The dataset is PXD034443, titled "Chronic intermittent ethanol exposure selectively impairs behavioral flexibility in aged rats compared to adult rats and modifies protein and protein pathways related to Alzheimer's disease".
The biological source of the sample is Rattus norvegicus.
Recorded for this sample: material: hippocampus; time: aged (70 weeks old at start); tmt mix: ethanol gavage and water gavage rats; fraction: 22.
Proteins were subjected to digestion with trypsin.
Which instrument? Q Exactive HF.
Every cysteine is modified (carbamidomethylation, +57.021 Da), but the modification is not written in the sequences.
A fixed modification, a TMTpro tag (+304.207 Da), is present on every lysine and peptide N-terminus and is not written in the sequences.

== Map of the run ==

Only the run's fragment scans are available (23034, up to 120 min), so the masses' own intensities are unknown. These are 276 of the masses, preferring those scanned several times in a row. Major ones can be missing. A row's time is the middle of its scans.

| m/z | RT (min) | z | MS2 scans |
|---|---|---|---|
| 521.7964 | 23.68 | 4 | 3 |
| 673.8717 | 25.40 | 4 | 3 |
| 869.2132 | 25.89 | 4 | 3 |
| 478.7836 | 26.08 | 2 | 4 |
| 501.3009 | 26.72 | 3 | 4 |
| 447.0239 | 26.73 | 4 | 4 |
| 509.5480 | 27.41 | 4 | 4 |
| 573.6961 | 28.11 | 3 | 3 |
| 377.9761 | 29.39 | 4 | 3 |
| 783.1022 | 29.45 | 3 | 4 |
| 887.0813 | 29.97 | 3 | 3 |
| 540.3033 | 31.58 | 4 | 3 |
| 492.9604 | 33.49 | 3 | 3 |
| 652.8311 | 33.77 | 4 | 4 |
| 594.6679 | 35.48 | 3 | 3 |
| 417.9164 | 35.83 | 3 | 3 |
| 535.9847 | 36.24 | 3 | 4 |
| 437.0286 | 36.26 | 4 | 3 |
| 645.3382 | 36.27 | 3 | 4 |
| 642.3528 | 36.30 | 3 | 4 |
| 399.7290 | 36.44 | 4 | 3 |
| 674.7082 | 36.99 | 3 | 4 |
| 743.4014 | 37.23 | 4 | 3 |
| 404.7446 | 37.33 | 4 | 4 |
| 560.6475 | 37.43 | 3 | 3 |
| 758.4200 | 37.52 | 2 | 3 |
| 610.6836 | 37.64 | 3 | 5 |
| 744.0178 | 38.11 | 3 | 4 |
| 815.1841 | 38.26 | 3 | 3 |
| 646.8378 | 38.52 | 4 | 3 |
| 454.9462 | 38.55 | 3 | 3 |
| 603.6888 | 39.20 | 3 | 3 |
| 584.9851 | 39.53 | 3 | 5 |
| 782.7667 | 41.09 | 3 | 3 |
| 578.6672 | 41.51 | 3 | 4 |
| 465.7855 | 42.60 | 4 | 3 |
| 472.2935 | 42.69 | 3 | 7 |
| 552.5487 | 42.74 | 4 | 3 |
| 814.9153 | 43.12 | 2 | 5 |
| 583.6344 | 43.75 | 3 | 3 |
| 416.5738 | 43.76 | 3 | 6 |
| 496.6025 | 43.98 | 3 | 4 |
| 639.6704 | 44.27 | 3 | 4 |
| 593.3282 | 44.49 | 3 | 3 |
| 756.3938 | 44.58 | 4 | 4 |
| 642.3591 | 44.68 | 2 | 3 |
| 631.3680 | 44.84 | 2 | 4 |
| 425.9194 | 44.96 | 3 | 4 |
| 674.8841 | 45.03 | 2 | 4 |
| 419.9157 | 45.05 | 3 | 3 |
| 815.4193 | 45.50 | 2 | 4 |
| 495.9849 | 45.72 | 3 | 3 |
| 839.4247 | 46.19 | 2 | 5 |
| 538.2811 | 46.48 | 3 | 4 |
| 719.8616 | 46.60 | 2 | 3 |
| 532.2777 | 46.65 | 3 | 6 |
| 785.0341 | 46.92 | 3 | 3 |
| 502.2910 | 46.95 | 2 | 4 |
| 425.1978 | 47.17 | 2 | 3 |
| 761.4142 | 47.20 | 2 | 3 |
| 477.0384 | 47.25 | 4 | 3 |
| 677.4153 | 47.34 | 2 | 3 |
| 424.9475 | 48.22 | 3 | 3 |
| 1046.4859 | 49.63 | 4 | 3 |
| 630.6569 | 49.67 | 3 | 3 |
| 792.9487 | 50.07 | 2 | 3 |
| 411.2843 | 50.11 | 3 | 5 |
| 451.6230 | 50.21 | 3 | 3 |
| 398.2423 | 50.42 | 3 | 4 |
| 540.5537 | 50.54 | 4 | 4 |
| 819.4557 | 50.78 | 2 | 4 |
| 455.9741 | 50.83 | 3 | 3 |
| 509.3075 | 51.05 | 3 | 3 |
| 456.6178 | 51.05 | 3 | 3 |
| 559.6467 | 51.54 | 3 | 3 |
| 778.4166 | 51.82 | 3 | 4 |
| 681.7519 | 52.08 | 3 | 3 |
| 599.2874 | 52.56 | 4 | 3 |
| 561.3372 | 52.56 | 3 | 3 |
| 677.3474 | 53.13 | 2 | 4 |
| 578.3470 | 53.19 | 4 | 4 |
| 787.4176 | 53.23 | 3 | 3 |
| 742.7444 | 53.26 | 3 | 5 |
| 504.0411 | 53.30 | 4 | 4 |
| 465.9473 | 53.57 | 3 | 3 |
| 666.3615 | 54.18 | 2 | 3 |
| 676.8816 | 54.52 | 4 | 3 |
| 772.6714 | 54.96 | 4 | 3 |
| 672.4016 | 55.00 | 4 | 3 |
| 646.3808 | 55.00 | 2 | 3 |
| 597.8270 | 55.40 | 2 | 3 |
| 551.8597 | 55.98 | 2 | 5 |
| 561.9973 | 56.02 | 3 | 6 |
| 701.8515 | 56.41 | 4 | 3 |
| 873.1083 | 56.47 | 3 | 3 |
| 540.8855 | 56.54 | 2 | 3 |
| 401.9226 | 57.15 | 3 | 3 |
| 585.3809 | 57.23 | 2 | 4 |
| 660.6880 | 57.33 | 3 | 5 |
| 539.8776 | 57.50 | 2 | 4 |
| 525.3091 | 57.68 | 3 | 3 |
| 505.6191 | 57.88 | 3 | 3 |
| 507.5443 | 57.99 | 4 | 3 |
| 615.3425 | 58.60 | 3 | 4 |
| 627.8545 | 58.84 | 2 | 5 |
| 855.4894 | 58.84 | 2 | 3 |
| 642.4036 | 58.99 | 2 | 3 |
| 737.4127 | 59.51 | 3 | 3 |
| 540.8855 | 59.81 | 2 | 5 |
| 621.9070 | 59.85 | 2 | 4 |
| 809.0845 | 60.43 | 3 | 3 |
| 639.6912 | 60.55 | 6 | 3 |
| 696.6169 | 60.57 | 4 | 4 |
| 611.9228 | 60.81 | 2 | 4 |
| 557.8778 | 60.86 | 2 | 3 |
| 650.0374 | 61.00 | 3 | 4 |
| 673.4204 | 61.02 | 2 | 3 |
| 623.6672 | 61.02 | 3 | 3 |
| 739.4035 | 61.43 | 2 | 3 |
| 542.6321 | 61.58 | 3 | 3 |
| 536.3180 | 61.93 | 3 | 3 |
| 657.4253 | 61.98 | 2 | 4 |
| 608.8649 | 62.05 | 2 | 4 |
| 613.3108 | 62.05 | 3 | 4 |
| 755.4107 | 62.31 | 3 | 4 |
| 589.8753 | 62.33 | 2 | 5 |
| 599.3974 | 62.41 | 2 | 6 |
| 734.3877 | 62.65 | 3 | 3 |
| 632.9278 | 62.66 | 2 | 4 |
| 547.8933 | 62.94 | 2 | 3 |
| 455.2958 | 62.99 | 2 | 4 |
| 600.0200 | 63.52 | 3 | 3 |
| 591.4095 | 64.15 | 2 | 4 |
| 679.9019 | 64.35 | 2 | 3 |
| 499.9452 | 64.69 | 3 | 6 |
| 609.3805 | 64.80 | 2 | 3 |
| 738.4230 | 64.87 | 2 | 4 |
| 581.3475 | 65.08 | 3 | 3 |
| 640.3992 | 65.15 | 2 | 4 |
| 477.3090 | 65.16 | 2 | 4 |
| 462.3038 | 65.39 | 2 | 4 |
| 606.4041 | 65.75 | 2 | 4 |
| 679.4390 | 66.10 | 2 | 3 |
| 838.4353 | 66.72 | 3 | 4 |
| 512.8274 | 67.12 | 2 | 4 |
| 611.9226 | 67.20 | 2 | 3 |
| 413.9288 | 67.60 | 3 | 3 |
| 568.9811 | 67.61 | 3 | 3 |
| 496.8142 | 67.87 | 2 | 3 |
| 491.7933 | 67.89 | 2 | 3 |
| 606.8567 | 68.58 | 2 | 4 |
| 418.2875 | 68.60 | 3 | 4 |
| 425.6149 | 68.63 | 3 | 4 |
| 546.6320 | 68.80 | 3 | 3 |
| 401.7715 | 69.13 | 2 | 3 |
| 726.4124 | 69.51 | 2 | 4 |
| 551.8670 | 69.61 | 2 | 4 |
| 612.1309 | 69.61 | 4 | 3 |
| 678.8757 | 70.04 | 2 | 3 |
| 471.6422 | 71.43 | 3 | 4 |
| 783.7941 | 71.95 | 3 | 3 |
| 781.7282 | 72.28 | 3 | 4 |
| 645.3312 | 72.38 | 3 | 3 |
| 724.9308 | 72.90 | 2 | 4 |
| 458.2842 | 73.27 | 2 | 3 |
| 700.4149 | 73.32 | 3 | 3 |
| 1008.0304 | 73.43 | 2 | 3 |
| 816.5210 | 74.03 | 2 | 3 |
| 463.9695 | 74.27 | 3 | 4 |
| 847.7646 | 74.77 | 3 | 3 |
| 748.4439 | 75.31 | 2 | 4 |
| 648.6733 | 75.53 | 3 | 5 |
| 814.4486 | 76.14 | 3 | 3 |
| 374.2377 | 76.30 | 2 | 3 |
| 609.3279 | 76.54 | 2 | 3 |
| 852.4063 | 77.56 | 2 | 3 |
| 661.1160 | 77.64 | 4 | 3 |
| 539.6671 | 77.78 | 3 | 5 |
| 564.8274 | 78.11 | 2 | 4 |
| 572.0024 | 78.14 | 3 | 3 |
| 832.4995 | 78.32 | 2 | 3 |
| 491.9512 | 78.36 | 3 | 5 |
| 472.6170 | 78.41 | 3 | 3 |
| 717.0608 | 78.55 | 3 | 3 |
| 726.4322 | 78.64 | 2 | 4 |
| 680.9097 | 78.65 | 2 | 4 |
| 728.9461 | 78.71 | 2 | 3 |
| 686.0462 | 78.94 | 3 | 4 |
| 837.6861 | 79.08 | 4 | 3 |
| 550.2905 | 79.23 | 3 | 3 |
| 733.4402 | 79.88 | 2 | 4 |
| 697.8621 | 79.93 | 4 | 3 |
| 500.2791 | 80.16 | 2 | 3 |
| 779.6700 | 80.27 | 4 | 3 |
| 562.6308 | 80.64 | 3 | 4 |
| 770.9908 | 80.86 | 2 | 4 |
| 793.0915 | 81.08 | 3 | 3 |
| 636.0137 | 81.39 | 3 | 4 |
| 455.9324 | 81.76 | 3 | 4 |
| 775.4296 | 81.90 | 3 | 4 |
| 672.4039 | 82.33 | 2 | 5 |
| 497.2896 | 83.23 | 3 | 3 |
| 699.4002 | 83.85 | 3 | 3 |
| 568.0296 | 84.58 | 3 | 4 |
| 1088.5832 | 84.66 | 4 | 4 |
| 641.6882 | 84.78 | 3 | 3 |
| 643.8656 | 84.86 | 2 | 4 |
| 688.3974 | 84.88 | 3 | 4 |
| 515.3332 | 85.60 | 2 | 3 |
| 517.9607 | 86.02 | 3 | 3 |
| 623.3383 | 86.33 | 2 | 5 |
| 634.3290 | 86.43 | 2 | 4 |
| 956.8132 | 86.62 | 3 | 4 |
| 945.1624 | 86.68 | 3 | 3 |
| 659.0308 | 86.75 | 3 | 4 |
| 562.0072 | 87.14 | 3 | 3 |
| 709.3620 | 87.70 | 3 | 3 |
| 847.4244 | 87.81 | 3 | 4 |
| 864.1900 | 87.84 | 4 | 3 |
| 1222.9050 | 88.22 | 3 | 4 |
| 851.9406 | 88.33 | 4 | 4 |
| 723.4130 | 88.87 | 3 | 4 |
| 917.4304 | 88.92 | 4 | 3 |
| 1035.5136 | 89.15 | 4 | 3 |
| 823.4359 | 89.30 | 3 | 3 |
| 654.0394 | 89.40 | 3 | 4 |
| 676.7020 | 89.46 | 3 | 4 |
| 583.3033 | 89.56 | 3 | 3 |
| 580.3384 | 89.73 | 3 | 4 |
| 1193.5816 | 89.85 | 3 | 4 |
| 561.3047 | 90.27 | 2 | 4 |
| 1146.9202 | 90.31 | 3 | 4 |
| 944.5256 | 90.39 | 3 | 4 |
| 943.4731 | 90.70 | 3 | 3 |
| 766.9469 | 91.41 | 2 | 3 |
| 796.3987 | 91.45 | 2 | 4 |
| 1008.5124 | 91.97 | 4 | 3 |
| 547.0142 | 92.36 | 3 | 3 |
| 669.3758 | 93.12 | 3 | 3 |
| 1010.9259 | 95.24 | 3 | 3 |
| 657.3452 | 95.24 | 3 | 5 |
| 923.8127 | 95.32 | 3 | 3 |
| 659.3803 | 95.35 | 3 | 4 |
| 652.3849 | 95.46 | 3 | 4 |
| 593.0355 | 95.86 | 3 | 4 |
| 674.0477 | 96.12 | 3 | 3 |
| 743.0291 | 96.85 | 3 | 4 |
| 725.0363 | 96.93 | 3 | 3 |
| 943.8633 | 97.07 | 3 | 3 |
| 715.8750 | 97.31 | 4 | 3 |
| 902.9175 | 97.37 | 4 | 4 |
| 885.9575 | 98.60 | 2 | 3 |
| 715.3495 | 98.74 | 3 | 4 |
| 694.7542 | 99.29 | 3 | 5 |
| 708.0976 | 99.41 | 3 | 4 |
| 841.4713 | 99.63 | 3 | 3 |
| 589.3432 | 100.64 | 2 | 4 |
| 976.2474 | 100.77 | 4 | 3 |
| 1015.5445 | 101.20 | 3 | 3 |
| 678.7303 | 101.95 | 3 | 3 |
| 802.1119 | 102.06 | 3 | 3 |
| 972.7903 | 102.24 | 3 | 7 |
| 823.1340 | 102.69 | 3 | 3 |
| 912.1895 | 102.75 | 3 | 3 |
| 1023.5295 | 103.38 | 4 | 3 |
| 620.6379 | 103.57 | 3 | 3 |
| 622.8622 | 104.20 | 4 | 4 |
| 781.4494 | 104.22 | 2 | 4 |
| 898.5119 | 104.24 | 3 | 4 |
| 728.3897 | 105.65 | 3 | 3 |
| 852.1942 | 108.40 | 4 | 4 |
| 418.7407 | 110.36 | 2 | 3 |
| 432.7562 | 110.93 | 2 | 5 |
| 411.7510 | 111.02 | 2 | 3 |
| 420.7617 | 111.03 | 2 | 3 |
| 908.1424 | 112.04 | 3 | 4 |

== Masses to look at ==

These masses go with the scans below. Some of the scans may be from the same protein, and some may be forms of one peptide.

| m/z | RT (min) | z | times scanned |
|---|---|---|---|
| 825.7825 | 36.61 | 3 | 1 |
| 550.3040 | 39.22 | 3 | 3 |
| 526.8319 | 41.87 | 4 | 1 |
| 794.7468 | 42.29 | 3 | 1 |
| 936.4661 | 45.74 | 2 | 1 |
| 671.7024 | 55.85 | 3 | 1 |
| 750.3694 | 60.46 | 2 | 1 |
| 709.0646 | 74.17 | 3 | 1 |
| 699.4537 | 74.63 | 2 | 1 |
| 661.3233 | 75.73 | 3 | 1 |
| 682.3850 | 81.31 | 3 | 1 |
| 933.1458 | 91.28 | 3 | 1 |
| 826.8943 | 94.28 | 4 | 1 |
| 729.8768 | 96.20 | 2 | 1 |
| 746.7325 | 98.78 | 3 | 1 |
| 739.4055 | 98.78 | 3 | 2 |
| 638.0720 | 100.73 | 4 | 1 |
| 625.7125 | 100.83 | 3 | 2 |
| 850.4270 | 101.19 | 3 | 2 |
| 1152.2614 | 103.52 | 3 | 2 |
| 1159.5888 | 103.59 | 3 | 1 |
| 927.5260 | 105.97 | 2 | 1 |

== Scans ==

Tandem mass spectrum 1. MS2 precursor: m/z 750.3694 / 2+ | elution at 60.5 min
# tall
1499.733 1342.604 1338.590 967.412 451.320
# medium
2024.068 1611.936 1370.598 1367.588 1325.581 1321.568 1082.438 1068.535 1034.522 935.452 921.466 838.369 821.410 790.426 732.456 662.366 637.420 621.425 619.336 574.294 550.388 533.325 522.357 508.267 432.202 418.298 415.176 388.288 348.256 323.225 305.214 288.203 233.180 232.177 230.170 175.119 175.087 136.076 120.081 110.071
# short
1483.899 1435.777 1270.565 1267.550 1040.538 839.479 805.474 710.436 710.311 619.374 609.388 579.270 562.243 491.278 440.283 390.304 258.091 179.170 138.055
Leading candidate: IDEQMFPCR (confidence 0.99)
Ion assignments:
Imm-F: 120.081
y1: 175.119
intact tag: 305.214
a1: 390.304
y3-NH3: 415.176
b1: 418.298
y3: 432.202
b2: 533.325
y4-NH3: 562.243
y4: 579.270
b3: 662.366
y5: 710.311
b4: 790.426
y6: 838.369
b5: 921.466
y7: 967.412
a6: 1040.538
b6: 1068.535
y8: 1082.438
precursor: 1499.733

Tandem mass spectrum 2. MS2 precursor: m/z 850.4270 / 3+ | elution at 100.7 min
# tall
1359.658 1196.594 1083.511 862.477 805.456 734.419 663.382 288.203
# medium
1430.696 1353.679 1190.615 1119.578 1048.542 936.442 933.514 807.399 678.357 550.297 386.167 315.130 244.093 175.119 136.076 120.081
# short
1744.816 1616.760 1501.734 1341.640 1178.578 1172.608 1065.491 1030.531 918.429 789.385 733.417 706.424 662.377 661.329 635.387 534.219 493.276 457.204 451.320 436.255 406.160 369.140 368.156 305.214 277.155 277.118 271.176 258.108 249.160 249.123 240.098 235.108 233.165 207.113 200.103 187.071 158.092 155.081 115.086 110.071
Leading candidate: MGGLAAGADAAYIFEEQFDIR (confidence 0.99)
Ion assignments:
Imm-F: 120.081
Imm-Y: 136.076
y1-NH3: 158.092
y1: 175.119
internal AD: 187.071
internal AAG: 200.103
internal AY-CO: 207.113
internal AY: 235.108
internal EQ-H2O: 240.098
internal GAD: 244.093
internal FE-CO: 249.123
internal YI-CO: 249.160
internal EQ: 258.108
y2-NH3: 271.176
internal FE: 277.118
internal YI: 277.155
y2: 288.203
intact tag: 305.214
internal AGAD: 315.130
internal FEE: 406.160
b1: 436.255
b2: 493.276
internal FEEQ: 534.219
b3: 550.297
a4: 635.387
y5-NH3: 661.329
b4: 663.382
y5: 678.357
a5: 706.424
b5: 734.419
y6-H2O: 789.385
b6: 805.456
y6: 807.399
b7: 862.477
y7-H2O: 918.429
b8: 933.514
y7: 936.442
b9-H2O: 1030.531
b9: 1048.542
y8-H2O: 1065.491
y8: 1083.511
b10: 1119.578
b11-H2O: 1172.608
y9-H2O: 1178.578
b11: 1190.615
y9: 1196.594
y10-H2O: 1341.640
b12: 1353.679
y10: 1359.658
y11: 1430.696
y12: 1501.734
y13: 1616.760
y15: 1744.816

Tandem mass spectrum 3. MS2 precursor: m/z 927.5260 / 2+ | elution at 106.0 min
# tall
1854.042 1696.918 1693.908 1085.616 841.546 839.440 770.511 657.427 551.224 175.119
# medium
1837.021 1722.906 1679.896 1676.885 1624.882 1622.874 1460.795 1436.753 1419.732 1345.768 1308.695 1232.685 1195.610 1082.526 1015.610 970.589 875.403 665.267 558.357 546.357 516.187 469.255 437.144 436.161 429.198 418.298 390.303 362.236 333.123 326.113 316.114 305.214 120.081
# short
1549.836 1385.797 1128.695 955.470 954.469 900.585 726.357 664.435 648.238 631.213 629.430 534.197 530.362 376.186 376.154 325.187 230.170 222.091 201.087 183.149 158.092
Leading candidate: LQLLQDLQEFFR (confidence 0.99)
Ion assignments:
Imm-F: 120.081
y1-NH3: 158.092
y1: 175.119
intact tag: 305.214
a1: 390.303
b1: 418.298
y3: 469.255
b2: 546.357
y5: 726.357
y6: 839.440
b5: 900.585
y7: 954.469
y7 isotope: 955.470
b6: 1015.610
y8: 1082.526
b7: 1128.695
y9: 1195.610
y10: 1308.695
b9: 1385.797
y11-NH3: 1419.732
y11: 1436.753
precursor: 1854.042

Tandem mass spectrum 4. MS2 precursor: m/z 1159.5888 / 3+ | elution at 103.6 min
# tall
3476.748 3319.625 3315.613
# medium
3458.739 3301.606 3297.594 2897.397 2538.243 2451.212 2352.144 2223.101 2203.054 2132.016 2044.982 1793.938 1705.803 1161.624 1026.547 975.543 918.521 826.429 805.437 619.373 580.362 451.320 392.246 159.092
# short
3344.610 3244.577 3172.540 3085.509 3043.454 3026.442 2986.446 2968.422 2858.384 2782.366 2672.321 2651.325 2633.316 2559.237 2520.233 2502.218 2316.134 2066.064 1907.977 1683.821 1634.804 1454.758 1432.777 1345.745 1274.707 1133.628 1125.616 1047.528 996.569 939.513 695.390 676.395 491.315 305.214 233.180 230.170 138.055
Leading candidate: SVQGELGWIASPLEGGWEEVSIMDEK and a sodium ion in place of a proton (+21.982 Da), position not fixed by the fragments (confidence 0.90)
Ion assignments:
Imm-W: 159.092
intact tag: 305.214
b1: 392.246
y1: 451.320
b2: 491.315
y2: 580.362
b3: 619.373
b4: 676.395
y3: 695.390
b5: 805.437
y4: 826.429
b6: 918.521
y5: 939.513
b7: 975.543
y6: 1026.547
y7: 1125.616
a8: 1133.628
b8: 1161.624
b9: 1274.707
b10: 1345.745
b11: 1432.777
y12: 1683.821
b14: 1793.938
b16: 1907.977
y15: 2044.982
y16: 2132.016
y17: 2203.054
b18: 2223.101
y18: 2316.134
b19: 2352.144
b20: 2451.212
y19: 2502.218
b21-H2O: 2520.233
b21: 2538.243
y20: 2559.237
b22-H2O: 2633.316
b22: 2651.325
y21: 2672.321
b23: 2782.366
y23: 2858.384
b24: 2897.397
y24-H2O: 2968.422
y24: 2986.446
b25: 3026.442
y25: 3085.509
precursor: 3476.748

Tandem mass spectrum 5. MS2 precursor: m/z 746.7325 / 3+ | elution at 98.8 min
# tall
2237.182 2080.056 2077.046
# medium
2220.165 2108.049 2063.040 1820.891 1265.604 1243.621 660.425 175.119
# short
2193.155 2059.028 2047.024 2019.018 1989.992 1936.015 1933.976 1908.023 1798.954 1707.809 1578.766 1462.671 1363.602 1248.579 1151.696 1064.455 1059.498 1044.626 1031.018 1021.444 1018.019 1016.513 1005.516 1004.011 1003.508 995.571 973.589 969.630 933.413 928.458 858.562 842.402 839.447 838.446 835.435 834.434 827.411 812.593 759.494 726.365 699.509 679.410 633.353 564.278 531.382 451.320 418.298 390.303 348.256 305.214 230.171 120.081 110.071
Leading candidate: IIEVVDAIMTTAQSHQR with a sodium ion in place of a proton (+21.982 Da) (unlocalised) (confidence 0.90)
Ion assignments:
Imm-H: 110.071
y1: 175.119
intact tag: 305.214
a1: 390.303
b1: 418.298
b2: 531.382
b3: 660.425
y6: 726.365
b4: 759.494
y7: 827.411
b5: 858.562
y8: 928.458
b6: 995.571
y9: 1059.498
y11: 1243.621
y12-NH3: 1363.602
y13-NH3: 1462.671
y14: 1578.766
y15: 1707.809
b14: 1798.954
y16: 1820.891
a15: 1908.023
b15: 1936.015

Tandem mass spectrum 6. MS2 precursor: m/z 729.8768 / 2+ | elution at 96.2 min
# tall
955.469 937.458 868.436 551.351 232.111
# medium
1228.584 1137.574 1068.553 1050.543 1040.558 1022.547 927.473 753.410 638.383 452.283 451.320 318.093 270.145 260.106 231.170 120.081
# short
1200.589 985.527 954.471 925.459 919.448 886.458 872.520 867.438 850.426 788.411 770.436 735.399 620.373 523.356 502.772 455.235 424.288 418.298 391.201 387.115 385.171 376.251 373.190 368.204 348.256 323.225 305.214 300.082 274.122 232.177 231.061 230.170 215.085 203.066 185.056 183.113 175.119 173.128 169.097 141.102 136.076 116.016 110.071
Leading candidate: FVSDDSICVL (confidence 0.99)
Ion assignments:
Imm-F: 120.081
internal SD-H2O: 185.056
internal SD: 203.066
internal DD: 231.061
y2: 231.170
internal CV-CO: 232.111
internal CV: 260.106
internal IC: 274.122
internal SDD-H2O: 300.082
intact tag: 305.214
internal SDD: 318.093
y3-H2O: 373.190
y3: 391.201
a1: 424.288
b1: 452.283
a2: 523.356
b2: 551.351
b3-H2O: 620.373
b3: 638.383
b4-H2O: 735.399
b4: 753.410
b5-H2O: 850.426
b5: 868.436
a6: 927.473
b6-H2O: 937.458
b6: 955.469
a7: 1040.558
b7-H2O: 1050.543
b7: 1068.553
a8: 1200.589
b8: 1228.584

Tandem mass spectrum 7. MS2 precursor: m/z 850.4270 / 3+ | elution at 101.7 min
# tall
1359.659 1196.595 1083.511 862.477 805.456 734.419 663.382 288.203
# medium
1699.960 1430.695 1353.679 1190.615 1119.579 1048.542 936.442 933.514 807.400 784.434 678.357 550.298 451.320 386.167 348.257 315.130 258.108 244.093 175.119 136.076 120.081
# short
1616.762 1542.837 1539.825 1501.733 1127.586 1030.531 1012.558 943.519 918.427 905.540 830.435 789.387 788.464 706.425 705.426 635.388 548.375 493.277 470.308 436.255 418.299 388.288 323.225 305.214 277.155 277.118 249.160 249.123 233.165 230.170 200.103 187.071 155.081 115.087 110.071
Same precursor as scan 2. Recurring here: that scan's y6, y7, y8, y9, y10, y11, y12 and y13.
Leading candidate: MGGLAAGADAAYIFEEQFDIR (confidence 0.99)
Ion assignments:
Imm-F: 120.081
Imm-Y: 136.076
y1: 175.119
internal AD: 187.071
internal AAG: 200.103
internal GAD: 244.093
internal FE-CO: 249.123
internal YI-CO: 249.160
internal EQ: 258.108
internal FE: 277.118
internal YI: 277.155
y2: 288.203
intact tag: 305.214
internal AGAD: 315.130
b1: 436.255
b2: 493.277
b3: 550.298
a4: 635.388
b4: 663.382
y5: 678.357
a5: 706.425
b5: 734.419
y6-H2O: 789.387
b6: 805.456
y6: 807.400
b7: 862.477
y7-H2O: 918.427
b8: 933.514
y7: 936.442
b9-H2O: 1030.531
b9: 1048.542
y8: 1083.511
b10: 1119.579
b11: 1190.615
y9: 1196.595
b12: 1353.679
y10: 1359.659
y11: 1430.695
y12: 1501.733
y13: 1616.762

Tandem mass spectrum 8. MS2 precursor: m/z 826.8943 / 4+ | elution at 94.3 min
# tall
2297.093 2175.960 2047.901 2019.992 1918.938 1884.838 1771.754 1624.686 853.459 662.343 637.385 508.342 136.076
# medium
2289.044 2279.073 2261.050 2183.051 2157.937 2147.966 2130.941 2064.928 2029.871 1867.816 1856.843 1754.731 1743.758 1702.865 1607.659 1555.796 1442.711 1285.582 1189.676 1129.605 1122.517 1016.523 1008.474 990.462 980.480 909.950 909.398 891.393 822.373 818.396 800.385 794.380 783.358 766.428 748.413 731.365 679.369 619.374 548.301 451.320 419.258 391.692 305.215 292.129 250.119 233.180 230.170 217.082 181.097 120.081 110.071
Leading candidate: NENCSVNYTTDFIYQLYSEEGK and a sodium ion in place of a proton (+21.982 Da), position not fixed by the fragments (confidence 0.90)
Ion assignments:
Imm-F: 120.081
Imm-Y: 136.076
internal SE: 217.082
internal YQ: 292.129
intact tag: 305.215
b1: 419.258
y1: 451.320
y2: 508.342
b2: 548.301
y3-H2O: 619.374
y3: 637.385
b3: 662.343
y4-H2O: 748.413
y4: 766.428
a4: 794.380
b4: 822.373
y5: 853.459
b5-H2O: 891.393
b5: 909.398
a6: 980.480
b6-H2O: 990.462
b6: 1008.474
y6: 1016.523
b7: 1122.517
y7: 1129.605
b8: 1285.582
b11-NH3: 1607.659
b11: 1624.686
a12: 1743.758
b12-NH3: 1754.731
b12: 1771.754
a13: 1856.843
b13-NH3: 1867.816
b13: 1884.838
y13: 1918.938
y14: 2019.992
b14: 2047.901
a15: 2147.966
b15-H2O: 2157.937
b15: 2175.960
y15: 2183.051
a16: 2261.050
y16-H2O: 2279.073
b16: 2289.044
y16: 2297.093

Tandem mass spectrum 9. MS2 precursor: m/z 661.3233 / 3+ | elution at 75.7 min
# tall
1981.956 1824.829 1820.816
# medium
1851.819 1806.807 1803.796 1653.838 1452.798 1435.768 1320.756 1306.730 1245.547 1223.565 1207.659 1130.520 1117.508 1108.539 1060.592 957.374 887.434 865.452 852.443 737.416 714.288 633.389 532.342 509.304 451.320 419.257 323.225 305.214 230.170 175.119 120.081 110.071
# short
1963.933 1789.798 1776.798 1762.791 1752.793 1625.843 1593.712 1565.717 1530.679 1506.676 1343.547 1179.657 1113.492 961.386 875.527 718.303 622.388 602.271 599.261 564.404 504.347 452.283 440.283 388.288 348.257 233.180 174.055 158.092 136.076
Leading candidate: FGIDDQDFQNSLTR, carrying a sodium ion in place of a proton (+21.982 Da) at an undetermined site (confidence 0.90)
Ion assignments:
Imm-F: 120.081
y1-NH3: 158.092
y1: 175.119
intact tag: 305.214
b1: 452.283
b2: 509.304
b3: 622.388
b4: 737.416
b5: 852.443
y7: 865.452
y9-NH3: 1113.492
b7: 1117.508
y9: 1130.520
y10: 1245.547
y11-NH3: 1343.547
b10: 1506.676
y13: 1530.679
a11: 1565.717
b11: 1593.712
precursor: 1981.956

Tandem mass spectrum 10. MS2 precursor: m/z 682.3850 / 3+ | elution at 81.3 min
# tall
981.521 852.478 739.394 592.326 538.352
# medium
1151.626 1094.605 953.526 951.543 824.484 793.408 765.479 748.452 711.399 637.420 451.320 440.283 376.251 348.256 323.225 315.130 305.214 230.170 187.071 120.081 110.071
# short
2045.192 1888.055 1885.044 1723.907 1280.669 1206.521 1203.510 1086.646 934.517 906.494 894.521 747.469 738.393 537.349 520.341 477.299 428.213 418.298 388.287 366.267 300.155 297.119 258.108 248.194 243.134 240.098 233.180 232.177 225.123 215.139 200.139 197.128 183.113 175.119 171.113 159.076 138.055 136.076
Leading candidate: ATDFIEIGEQVSK (confidence 0.99)
Ion assignments:
Imm-F: 120.081
internal GE-CO: 159.076
internal IG: 171.113
internal GE: 187.071
internal IE-CO: 215.139
internal IE-H2O: 225.123
internal EQ-H2O: 240.098
internal IE: 243.134
internal EQ: 258.108
internal GEQ-H2O: 297.119
internal EIG: 300.155
intact tag: 305.214
internal GEQ: 315.130
a1: 348.256
b1: 376.251
internal IGEQ: 428.213
y1: 451.320
b2: 477.299
y2-H2O: 520.341
y2: 538.352
b3: 592.326
y3: 637.420
a4: 711.399
b4: 739.394
y4-H2O: 747.469
y4-NH3: 748.452
y4: 765.479
a5: 824.484
b5: 852.478
y5: 894.521
y6-NH3: 934.517
y6: 951.543
a6: 953.526
b6: 981.521
b7: 1094.605
b8: 1151.626
b9: 1280.669

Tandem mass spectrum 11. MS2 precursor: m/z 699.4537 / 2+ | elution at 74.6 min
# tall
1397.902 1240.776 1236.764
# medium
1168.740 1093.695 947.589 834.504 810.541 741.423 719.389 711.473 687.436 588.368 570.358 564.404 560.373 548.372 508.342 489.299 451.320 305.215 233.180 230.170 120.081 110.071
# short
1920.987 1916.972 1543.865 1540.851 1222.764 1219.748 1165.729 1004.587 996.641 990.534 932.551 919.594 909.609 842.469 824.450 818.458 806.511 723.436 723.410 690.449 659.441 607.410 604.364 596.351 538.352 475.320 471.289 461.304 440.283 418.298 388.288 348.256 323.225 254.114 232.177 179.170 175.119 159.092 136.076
Leading candidate: PSVVFLK (confidence 0.99)
Ion assignments:
Imm-F: 120.081
intact tag: 305.215
y1: 451.320
a2: 461.304
b2-H2O: 471.289
b2: 489.299
a3: 560.373
y2: 564.404
b3-H2O: 570.358
b3: 588.368
a4: 659.441
b4: 687.436
precursor-H2O++: 690.449
y3: 711.473
a5: 806.511
y4: 810.541
b5: 834.504
y5: 909.609
a6: 919.594
b6: 947.589
y6: 996.641
precursor: 1397.902

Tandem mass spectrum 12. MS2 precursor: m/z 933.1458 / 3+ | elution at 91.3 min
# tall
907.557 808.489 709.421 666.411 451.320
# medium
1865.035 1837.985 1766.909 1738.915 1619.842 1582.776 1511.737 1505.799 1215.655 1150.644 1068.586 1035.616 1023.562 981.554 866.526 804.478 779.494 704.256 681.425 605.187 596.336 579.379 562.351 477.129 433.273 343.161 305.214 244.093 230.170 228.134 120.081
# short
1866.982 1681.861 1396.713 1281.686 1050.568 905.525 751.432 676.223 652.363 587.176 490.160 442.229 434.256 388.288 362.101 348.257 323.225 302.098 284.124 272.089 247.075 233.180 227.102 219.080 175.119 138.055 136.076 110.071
Leading candidate: QYIVVQDMDDAFSDSLSQK (confidence 0.99)
Ion assignments:
Imm-F: 120.081
Imm-Y: 136.076
internal DM-CO: 219.080
internal VQ: 228.134
internal QD: 244.093
internal DM: 247.075
internal DDA: 302.098
intact tag: 305.214
internal VQD: 343.161
internal DMD: 362.101
b1: 433.273
internal VVQD: 442.229
y1: 451.320
internal DMDD: 477.129
internal QDMD: 490.160
y2-NH3: 562.351
y2: 579.379
b2: 596.336
y3: 666.411
a3: 681.425
b3: 709.421
y4: 779.494
b4: 808.489
y5: 866.526
b5: 907.557
y6: 981.554
b6: 1035.616
y7-H2O: 1050.568
y7: 1068.586
b7: 1150.644
y8: 1215.655
b8: 1281.686
b9: 1396.713
b10: 1511.737
b11: 1582.776

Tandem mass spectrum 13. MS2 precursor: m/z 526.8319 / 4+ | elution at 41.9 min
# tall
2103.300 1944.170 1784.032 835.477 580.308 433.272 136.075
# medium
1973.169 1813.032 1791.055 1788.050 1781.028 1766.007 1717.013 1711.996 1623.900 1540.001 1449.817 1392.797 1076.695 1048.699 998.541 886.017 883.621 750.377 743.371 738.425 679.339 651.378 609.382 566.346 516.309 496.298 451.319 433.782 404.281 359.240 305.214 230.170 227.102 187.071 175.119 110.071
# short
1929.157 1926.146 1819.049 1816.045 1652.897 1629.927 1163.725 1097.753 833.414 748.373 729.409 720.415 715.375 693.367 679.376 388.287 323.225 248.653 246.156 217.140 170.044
Leading candidate: KKLEQLYNR (confidence 0.90)
Ion assignments:
Imm-Y: 136.075
y1: 175.119
intact tag: 305.214
y5: 693.367
b5: 1540.001

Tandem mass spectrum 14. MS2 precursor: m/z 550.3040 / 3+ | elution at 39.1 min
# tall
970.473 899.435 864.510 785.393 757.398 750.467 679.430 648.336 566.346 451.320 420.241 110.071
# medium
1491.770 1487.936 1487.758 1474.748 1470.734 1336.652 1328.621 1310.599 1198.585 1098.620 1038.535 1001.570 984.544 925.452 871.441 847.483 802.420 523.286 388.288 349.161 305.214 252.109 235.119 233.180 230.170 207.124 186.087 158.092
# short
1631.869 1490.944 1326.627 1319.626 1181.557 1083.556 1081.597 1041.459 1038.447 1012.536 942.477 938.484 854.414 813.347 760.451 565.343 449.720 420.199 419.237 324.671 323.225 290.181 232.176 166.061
Leading candidate: DMPHNALDK (confidence 0.99)
Ion assignments:
Imm-H: 110.071
internal NA-CO: 158.092
internal NA: 186.087
internal PH-CO: 207.124
internal PH: 235.119
internal HN: 252.109
intact tag: 305.214
internal PHN: 349.161
internal PHNA: 420.199
b1: 420.241
y1: 451.320
a2: 523.286
y2: 566.346
b3: 648.336
y3: 679.430
y4: 750.467
a4: 757.398
b4: 785.393
y5-NH3: 847.483
y5: 864.510
a5: 871.441
b5: 899.435
a6: 942.477
b6: 970.473
y6-NH3: 984.544
y6: 1001.570
y7-NH3: 1081.597
b7: 1083.556
y7: 1098.620
b8-NH3: 1181.557
b8: 1198.585

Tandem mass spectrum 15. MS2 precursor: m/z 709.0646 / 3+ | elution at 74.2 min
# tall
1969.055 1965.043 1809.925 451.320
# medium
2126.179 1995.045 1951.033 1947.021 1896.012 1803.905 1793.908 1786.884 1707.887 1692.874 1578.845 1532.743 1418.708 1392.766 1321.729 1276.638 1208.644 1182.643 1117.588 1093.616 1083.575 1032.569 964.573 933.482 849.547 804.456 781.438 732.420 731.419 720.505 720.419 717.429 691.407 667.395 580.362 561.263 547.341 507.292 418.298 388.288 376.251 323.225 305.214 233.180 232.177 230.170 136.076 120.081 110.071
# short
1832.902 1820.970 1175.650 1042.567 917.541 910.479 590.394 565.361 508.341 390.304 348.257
Leading candidate: LEWAIDEDELRK (confidence 0.99)
Ion assignments:
intact tag: 305.214
a1: 390.304
b1: 418.298
y1: 451.320
b2: 547.341
y2-NH3: 590.394
y3: 720.505
b4: 804.456
y4: 849.547
b5: 917.541
y5: 964.573
b6: 1032.569
y6: 1093.616
y7: 1208.644
b8: 1276.638
y8: 1321.729
y9: 1392.766
y10: 1578.845
y11: 1707.887

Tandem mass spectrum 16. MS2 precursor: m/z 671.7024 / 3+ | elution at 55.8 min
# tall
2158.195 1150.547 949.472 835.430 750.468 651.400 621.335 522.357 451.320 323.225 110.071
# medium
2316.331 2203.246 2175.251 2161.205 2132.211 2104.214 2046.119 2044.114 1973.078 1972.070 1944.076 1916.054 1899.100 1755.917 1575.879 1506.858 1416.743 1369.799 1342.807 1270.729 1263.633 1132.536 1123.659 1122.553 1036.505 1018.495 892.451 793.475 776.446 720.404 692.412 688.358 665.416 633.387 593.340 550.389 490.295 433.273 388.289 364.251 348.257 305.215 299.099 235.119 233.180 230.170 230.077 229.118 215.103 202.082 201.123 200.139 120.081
Leading candidate: QGMVDGGSNIVEAK (confidence 0.99)
Ion assignments:
internal VE-CO: 201.123
internal SN: 202.082
internal VD: 215.103
internal VE: 229.118
internal DGG: 230.077
intact tag: 305.215
b1: 433.273
y1: 451.320
b2: 490.295
y2: 522.357
a3: 593.340
b3: 621.335
y3-H2O: 633.387
y3: 651.400
a4: 692.412
b4: 720.404
y4: 750.468
b5: 835.430
b6: 892.451
b7: 949.472
b8-H2O: 1018.495
b8: 1036.505
a9: 1122.553
b9-H2O: 1132.536
b9: 1150.547
b10: 1263.633

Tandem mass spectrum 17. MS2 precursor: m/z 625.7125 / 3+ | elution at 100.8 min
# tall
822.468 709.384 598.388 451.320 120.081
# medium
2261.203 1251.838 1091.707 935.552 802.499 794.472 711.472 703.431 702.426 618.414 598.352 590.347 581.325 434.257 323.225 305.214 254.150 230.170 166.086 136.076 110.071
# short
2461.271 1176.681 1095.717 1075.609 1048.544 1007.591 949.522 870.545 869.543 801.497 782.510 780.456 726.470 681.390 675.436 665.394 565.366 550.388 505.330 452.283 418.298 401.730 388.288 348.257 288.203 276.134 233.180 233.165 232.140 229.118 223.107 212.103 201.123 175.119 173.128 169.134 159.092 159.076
Leading candidate: EFQLLASALFK (confidence 0.99)
Ion assignments:
Imm-F: 120.081
internal AS: 159.076
internal FQ: 276.134
intact tag: 305.214
b1: 434.257
y1: 451.320
b2: 581.325
y2: 598.388
a3: 681.390
b3: 709.384
y3: 711.472
y4: 782.510
a4: 794.472
b4: 822.468
y5: 869.543
b5: 935.552
b7-H2O: 1075.609

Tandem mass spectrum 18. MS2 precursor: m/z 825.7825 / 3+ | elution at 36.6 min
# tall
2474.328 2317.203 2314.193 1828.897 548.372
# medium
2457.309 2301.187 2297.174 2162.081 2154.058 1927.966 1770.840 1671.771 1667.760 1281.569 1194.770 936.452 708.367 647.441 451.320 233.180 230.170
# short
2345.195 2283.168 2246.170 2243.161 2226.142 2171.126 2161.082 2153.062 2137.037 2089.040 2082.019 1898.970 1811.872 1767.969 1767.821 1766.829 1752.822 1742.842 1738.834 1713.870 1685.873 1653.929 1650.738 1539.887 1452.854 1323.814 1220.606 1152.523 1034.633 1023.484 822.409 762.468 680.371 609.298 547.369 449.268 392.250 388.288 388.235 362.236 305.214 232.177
Leading candidate: GSCVNNSEEKDVPK (confidence 0.99)
Ion assignments:
intact tag: 305.214
b1: 362.236
b2: 449.268
y1: 451.320
y2: 548.372
b3: 609.298
y3: 647.441
a4: 680.371
b4: 708.367
y4: 762.468
b5: 822.409
b6: 936.452
b7: 1023.484
b8: 1152.523
y5: 1194.770
b9: 1281.569
y6: 1323.814
y7: 1452.854
y8: 1539.887
y9: 1653.929
a10: 1685.873
b10: 1713.870
y10: 1767.969
b11-NH3: 1811.872
b11: 1828.897
b12: 1927.966

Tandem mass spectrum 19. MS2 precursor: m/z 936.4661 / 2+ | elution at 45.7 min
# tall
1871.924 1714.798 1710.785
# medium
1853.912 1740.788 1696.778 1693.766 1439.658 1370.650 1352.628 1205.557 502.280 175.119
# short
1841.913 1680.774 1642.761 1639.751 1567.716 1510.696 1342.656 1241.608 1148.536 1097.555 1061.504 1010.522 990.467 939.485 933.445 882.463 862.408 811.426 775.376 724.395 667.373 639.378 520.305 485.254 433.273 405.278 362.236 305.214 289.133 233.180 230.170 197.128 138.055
Leading candidate: GASFGSAGASGSEPVMR (confidence 0.99)
Ion assignments:
y1: 175.119
y2-NH3: 289.133
intact tag: 305.214
b1: 362.236
a2: 405.278
b2: 433.273
y4-NH3: 485.254
y4: 502.280
b3: 520.305
a4: 639.378
b4: 667.373
b5: 724.395
y7: 775.376
b6: 811.426
y8: 862.408
b7: 882.463
y9: 933.445
b8: 939.485
y10: 990.467
b9: 1010.522
y11: 1061.504
b10: 1097.555
y12: 1148.536
y13: 1205.557
b12: 1241.608
a13: 1342.656
y14: 1352.628
b13: 1370.650
y15: 1439.658
y16: 1510.696
precursor: 1871.924

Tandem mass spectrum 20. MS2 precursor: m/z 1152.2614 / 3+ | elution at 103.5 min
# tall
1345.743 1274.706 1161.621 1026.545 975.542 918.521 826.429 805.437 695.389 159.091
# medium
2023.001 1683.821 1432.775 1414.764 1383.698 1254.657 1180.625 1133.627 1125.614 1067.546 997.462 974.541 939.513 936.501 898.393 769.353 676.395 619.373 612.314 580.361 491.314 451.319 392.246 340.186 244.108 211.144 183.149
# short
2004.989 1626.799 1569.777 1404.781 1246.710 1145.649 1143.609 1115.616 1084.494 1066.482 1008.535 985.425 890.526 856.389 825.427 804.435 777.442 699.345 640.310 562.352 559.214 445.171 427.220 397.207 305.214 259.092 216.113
Compared with scan 4, this peptide measures about 21.98 Da lighter. Shared peaks include scan 4's y1, y2, y3, y4, y5, y6, y7 and y12. Moved by the same mass: scan 4's y15 to 2023.001.
Leading candidate: SVQGELGWIASPLEGGWEEVSIMDEK (confidence 0.99)
Ion assignments:
Imm-W: 159.091
internal PL-CO: 183.149
internal PL: 211.144
internal GW-CO: 216.113
internal GW: 244.108
internal EE: 259.092
intact tag: 305.214
internal PLE: 340.186
b1: 392.246
internal PLEG: 397.207
internal SPLE: 427.220
internal WEE: 445.171
y1: 451.319
b2: 491.314
y2-H2O: 562.352
y2: 580.361
b3: 619.373
internal PLEGGW: 640.310
b4: 676.395
y3: 695.389
a5: 777.442
b5: 805.437
y4: 826.429
a6: 890.526
b6: 918.521
y5: 939.513
b7: 975.542
y6-H2O: 1008.535
y6: 1026.545
y7: 1125.614
a8: 1133.627
b8-H2O: 1143.609
b8: 1161.621
a9: 1246.710
y8: 1254.657
b9: 1274.706
b10: 1345.743
y9: 1383.698
a11: 1404.781
b11-H2O: 1414.764
b11: 1432.775
y10: 1569.777
y11: 1626.799
y12: 1683.821
y15-H2O: 2004.989
y15: 2023.001

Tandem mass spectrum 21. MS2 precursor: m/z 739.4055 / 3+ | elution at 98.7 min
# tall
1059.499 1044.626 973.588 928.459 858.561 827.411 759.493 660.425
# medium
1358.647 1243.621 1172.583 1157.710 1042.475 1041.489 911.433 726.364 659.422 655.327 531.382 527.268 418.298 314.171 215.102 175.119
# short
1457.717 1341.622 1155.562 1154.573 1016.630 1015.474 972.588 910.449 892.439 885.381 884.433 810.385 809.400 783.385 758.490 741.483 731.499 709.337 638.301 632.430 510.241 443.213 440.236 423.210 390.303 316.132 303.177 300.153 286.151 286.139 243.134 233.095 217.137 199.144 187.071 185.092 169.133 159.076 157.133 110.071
Relative to scan 5, this peptide measures about 21.98 Da lighter. Shared peaks include scan 5's b4, b5, y1, y6, y7, y8, y9 and y11. Moved by the same mass: scan 5's b6 to 973.588.
Leading candidate: IIEVVDAIMTTAQSHQR (confidence 0.99)
Ion assignments:
Imm-H: 110.071
internal DA-CO: 159.076
y1: 175.119
internal DA: 187.071
internal VV: 199.144
internal VD: 215.102
internal MT: 233.095
internal IE: 243.134
internal VDA: 286.139
y2-NH3: 286.151
internal DAI: 300.153
y2: 303.177
internal VVD: 314.171
a1: 390.303
b1: 418.298
y3-NH3: 423.210
y3: 440.236
internal EVVD: 443.213
y4-NH3: 510.241
y4: 527.268
b2: 531.382
a3: 632.430
y5-NH3: 638.301
y5: 655.327
b3: 660.425
y6-NH3: 709.337
y6: 726.364
a4: 731.499
b4-H2O: 741.483
b4: 759.493
y7-H2O: 809.400
y7-NH3: 810.385
y7: 827.411
b5: 858.561
y8-H2O: 910.449
y8-NH3: 911.433
y8: 928.459
b6: 973.588
a7: 1016.630
y9-H2O: 1041.489
y9-NH3: 1042.475
b7: 1044.626
y9: 1059.499
y10-H2O: 1154.573
y10-NH3: 1155.562
b8: 1157.710
y10: 1172.583
y11: 1243.621
y12-NH3: 1341.622
y12: 1358.647
y13: 1457.717

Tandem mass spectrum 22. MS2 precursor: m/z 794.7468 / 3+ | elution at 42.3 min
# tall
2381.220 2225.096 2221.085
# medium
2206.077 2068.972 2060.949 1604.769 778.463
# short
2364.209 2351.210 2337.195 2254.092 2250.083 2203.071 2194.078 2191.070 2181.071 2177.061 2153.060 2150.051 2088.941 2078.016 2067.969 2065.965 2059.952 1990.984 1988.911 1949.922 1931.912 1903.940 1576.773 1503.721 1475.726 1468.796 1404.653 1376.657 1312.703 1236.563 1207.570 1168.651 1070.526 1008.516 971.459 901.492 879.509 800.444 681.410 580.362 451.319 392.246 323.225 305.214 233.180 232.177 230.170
Leading candidate: no confident match

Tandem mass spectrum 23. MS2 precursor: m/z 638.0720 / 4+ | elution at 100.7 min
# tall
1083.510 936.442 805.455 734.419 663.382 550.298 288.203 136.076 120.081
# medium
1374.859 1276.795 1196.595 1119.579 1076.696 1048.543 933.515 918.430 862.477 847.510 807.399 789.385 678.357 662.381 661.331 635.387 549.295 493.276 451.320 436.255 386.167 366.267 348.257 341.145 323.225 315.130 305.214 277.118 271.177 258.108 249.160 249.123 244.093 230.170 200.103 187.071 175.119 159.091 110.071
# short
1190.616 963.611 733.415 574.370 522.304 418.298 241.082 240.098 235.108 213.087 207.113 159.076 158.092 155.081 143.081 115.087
The same neutral mass as scan 2, at another charge and at about the same time. The peaks in common include scan 2's b11, y1, y2, y5, y6, y7, y8 and y9.
Leading candidate: MGGLAAGADAAYIFEEQFDIR (confidence 0.99)
Ion assignments:
internal AA-CO: 115.087
Imm-F: 120.081
Imm-Y: 136.076
internal AA: 143.081
y1-NH3: 158.092
internal AD-CO: 159.076
y1: 175.119
internal AD: 187.071
internal AAG: 200.103
internal AY-CO: 207.113
internal AY: 235.108
internal EQ-H2O: 240.098
internal GAD: 244.093
internal FE-CO: 249.123
internal EQ: 258.108
y2-NH3: 271.177
internal FE: 277.118
y2: 288.203
intact tag: 305.214
internal AGAD: 315.130
b1: 436.255
b2: 493.276
a3: 522.304
b3: 550.298
a4: 635.387
y5-NH3: 661.331
b4: 663.382
y5: 678.357
b5: 734.419
y6-H2O: 789.385
b6: 805.455
y6: 807.399
b7: 862.477
y7-H2O: 918.430
b8: 933.515
y7: 936.442
b9: 1048.543
y8: 1083.510
b10: 1119.579
b11: 1190.616
y9: 1196.595

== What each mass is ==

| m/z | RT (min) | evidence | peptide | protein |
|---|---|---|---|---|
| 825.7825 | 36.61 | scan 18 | GSCVNNSEEKDVPK | Epha4 |
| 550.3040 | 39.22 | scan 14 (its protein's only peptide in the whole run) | DMPHNALDK | Ptk2b (rests on one peptide) |
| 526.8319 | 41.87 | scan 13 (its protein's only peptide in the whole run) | KKLEQLYNR | Dcun1d1 (rests on one peptide) |
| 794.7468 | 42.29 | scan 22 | unlabelled | - |
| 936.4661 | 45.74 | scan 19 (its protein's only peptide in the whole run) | GASFGSAGASGSEPVMR | Ston2 (rests on one peptide) |
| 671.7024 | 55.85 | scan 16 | QGMVDGGSNIVEAK | Pfkp |
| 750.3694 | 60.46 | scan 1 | IDEQMFPCR | Mkln1 |
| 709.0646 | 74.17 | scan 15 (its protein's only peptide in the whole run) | LEWAIDEDELRK | Psd2 (rests on one peptide) |
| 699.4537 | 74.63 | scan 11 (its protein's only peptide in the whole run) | PSVVFLK | Fhit (rests on one peptide) |
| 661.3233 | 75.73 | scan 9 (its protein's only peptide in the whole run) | FGIDDQDFQNSLTR with a sodium ion in place of a proton (+21.982 Da) (unlocalised) | Pip4k2a (rests on one peptide) |
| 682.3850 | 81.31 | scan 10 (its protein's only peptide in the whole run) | ATDFIEIGEQVSK | Samd9l (rests on one peptide) |
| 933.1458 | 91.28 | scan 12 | QYIVVQDMDDAFSDSLSQK | Srgap3 |
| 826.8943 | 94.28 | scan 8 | NENCSVNYTTDFIYQLYSEEGK and a sodium ion in place of a proton (+21.982 Da), position not fixed by the fragments | Pfkp |
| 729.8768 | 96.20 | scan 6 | FVSDDSICVL | Pfkp |
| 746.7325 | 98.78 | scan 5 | IIEVVDAIMTTAQSHQR, carrying a sodium ion in place of a proton (+21.982 Da) at an undetermined site | Pfkp |
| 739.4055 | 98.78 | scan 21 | IIEVVDAIMTTAQSHQR | Pfkp |
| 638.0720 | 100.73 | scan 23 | MGGLAAGADAAYIFEEQFDIR | Pfkp |
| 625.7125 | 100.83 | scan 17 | EFQLLASALFK | Mkln1 |
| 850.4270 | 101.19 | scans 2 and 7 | MGGLAAGADAAYIFEEQFDIR | Pfkp |
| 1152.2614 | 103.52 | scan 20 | SVQGELGWIASPLEGGWEEVSIMDEK | Epha4 |
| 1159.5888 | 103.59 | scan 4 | SVQGELGWIASPLEGGWEEVSIMDEK plus a sodium ion in place of a proton (+21.982 Da), site not determined | Epha4 |
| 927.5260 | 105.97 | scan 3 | LQLLQDLQEFFR | Srgap3 |

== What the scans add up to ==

- Scans 1 and 17: 2 peptides of Muskelin (Mkln1, Q99PV3). These scans cover residues 121-129 and 677-687 of its 735 residues.
- Scans 2, 5, 6, 7, 8, 16, 21 and 23: 5 peptides of ATP-dependent 6-phosphofructokinase, platelet type (Pfkp, P47860). These scans cover residues 65-78, 194-210, 593-613, 638-659 and 711-720 of its 788 residues.
- Scans 3 and 12: 2 peptides of SLIT-ROBO Rho GTPase activating protein 3 (Srgap3, A0A8I6GHT9). These scans cover residues 43-54 and 801-819 of its 1104 residues.
- Scans 4, 18 and 20: 2 peptides of receptor protein-tyrosine kinase (Epha4, D3ZZK3). These scans cover residues 38-63 and 231-244 of its 986 residues.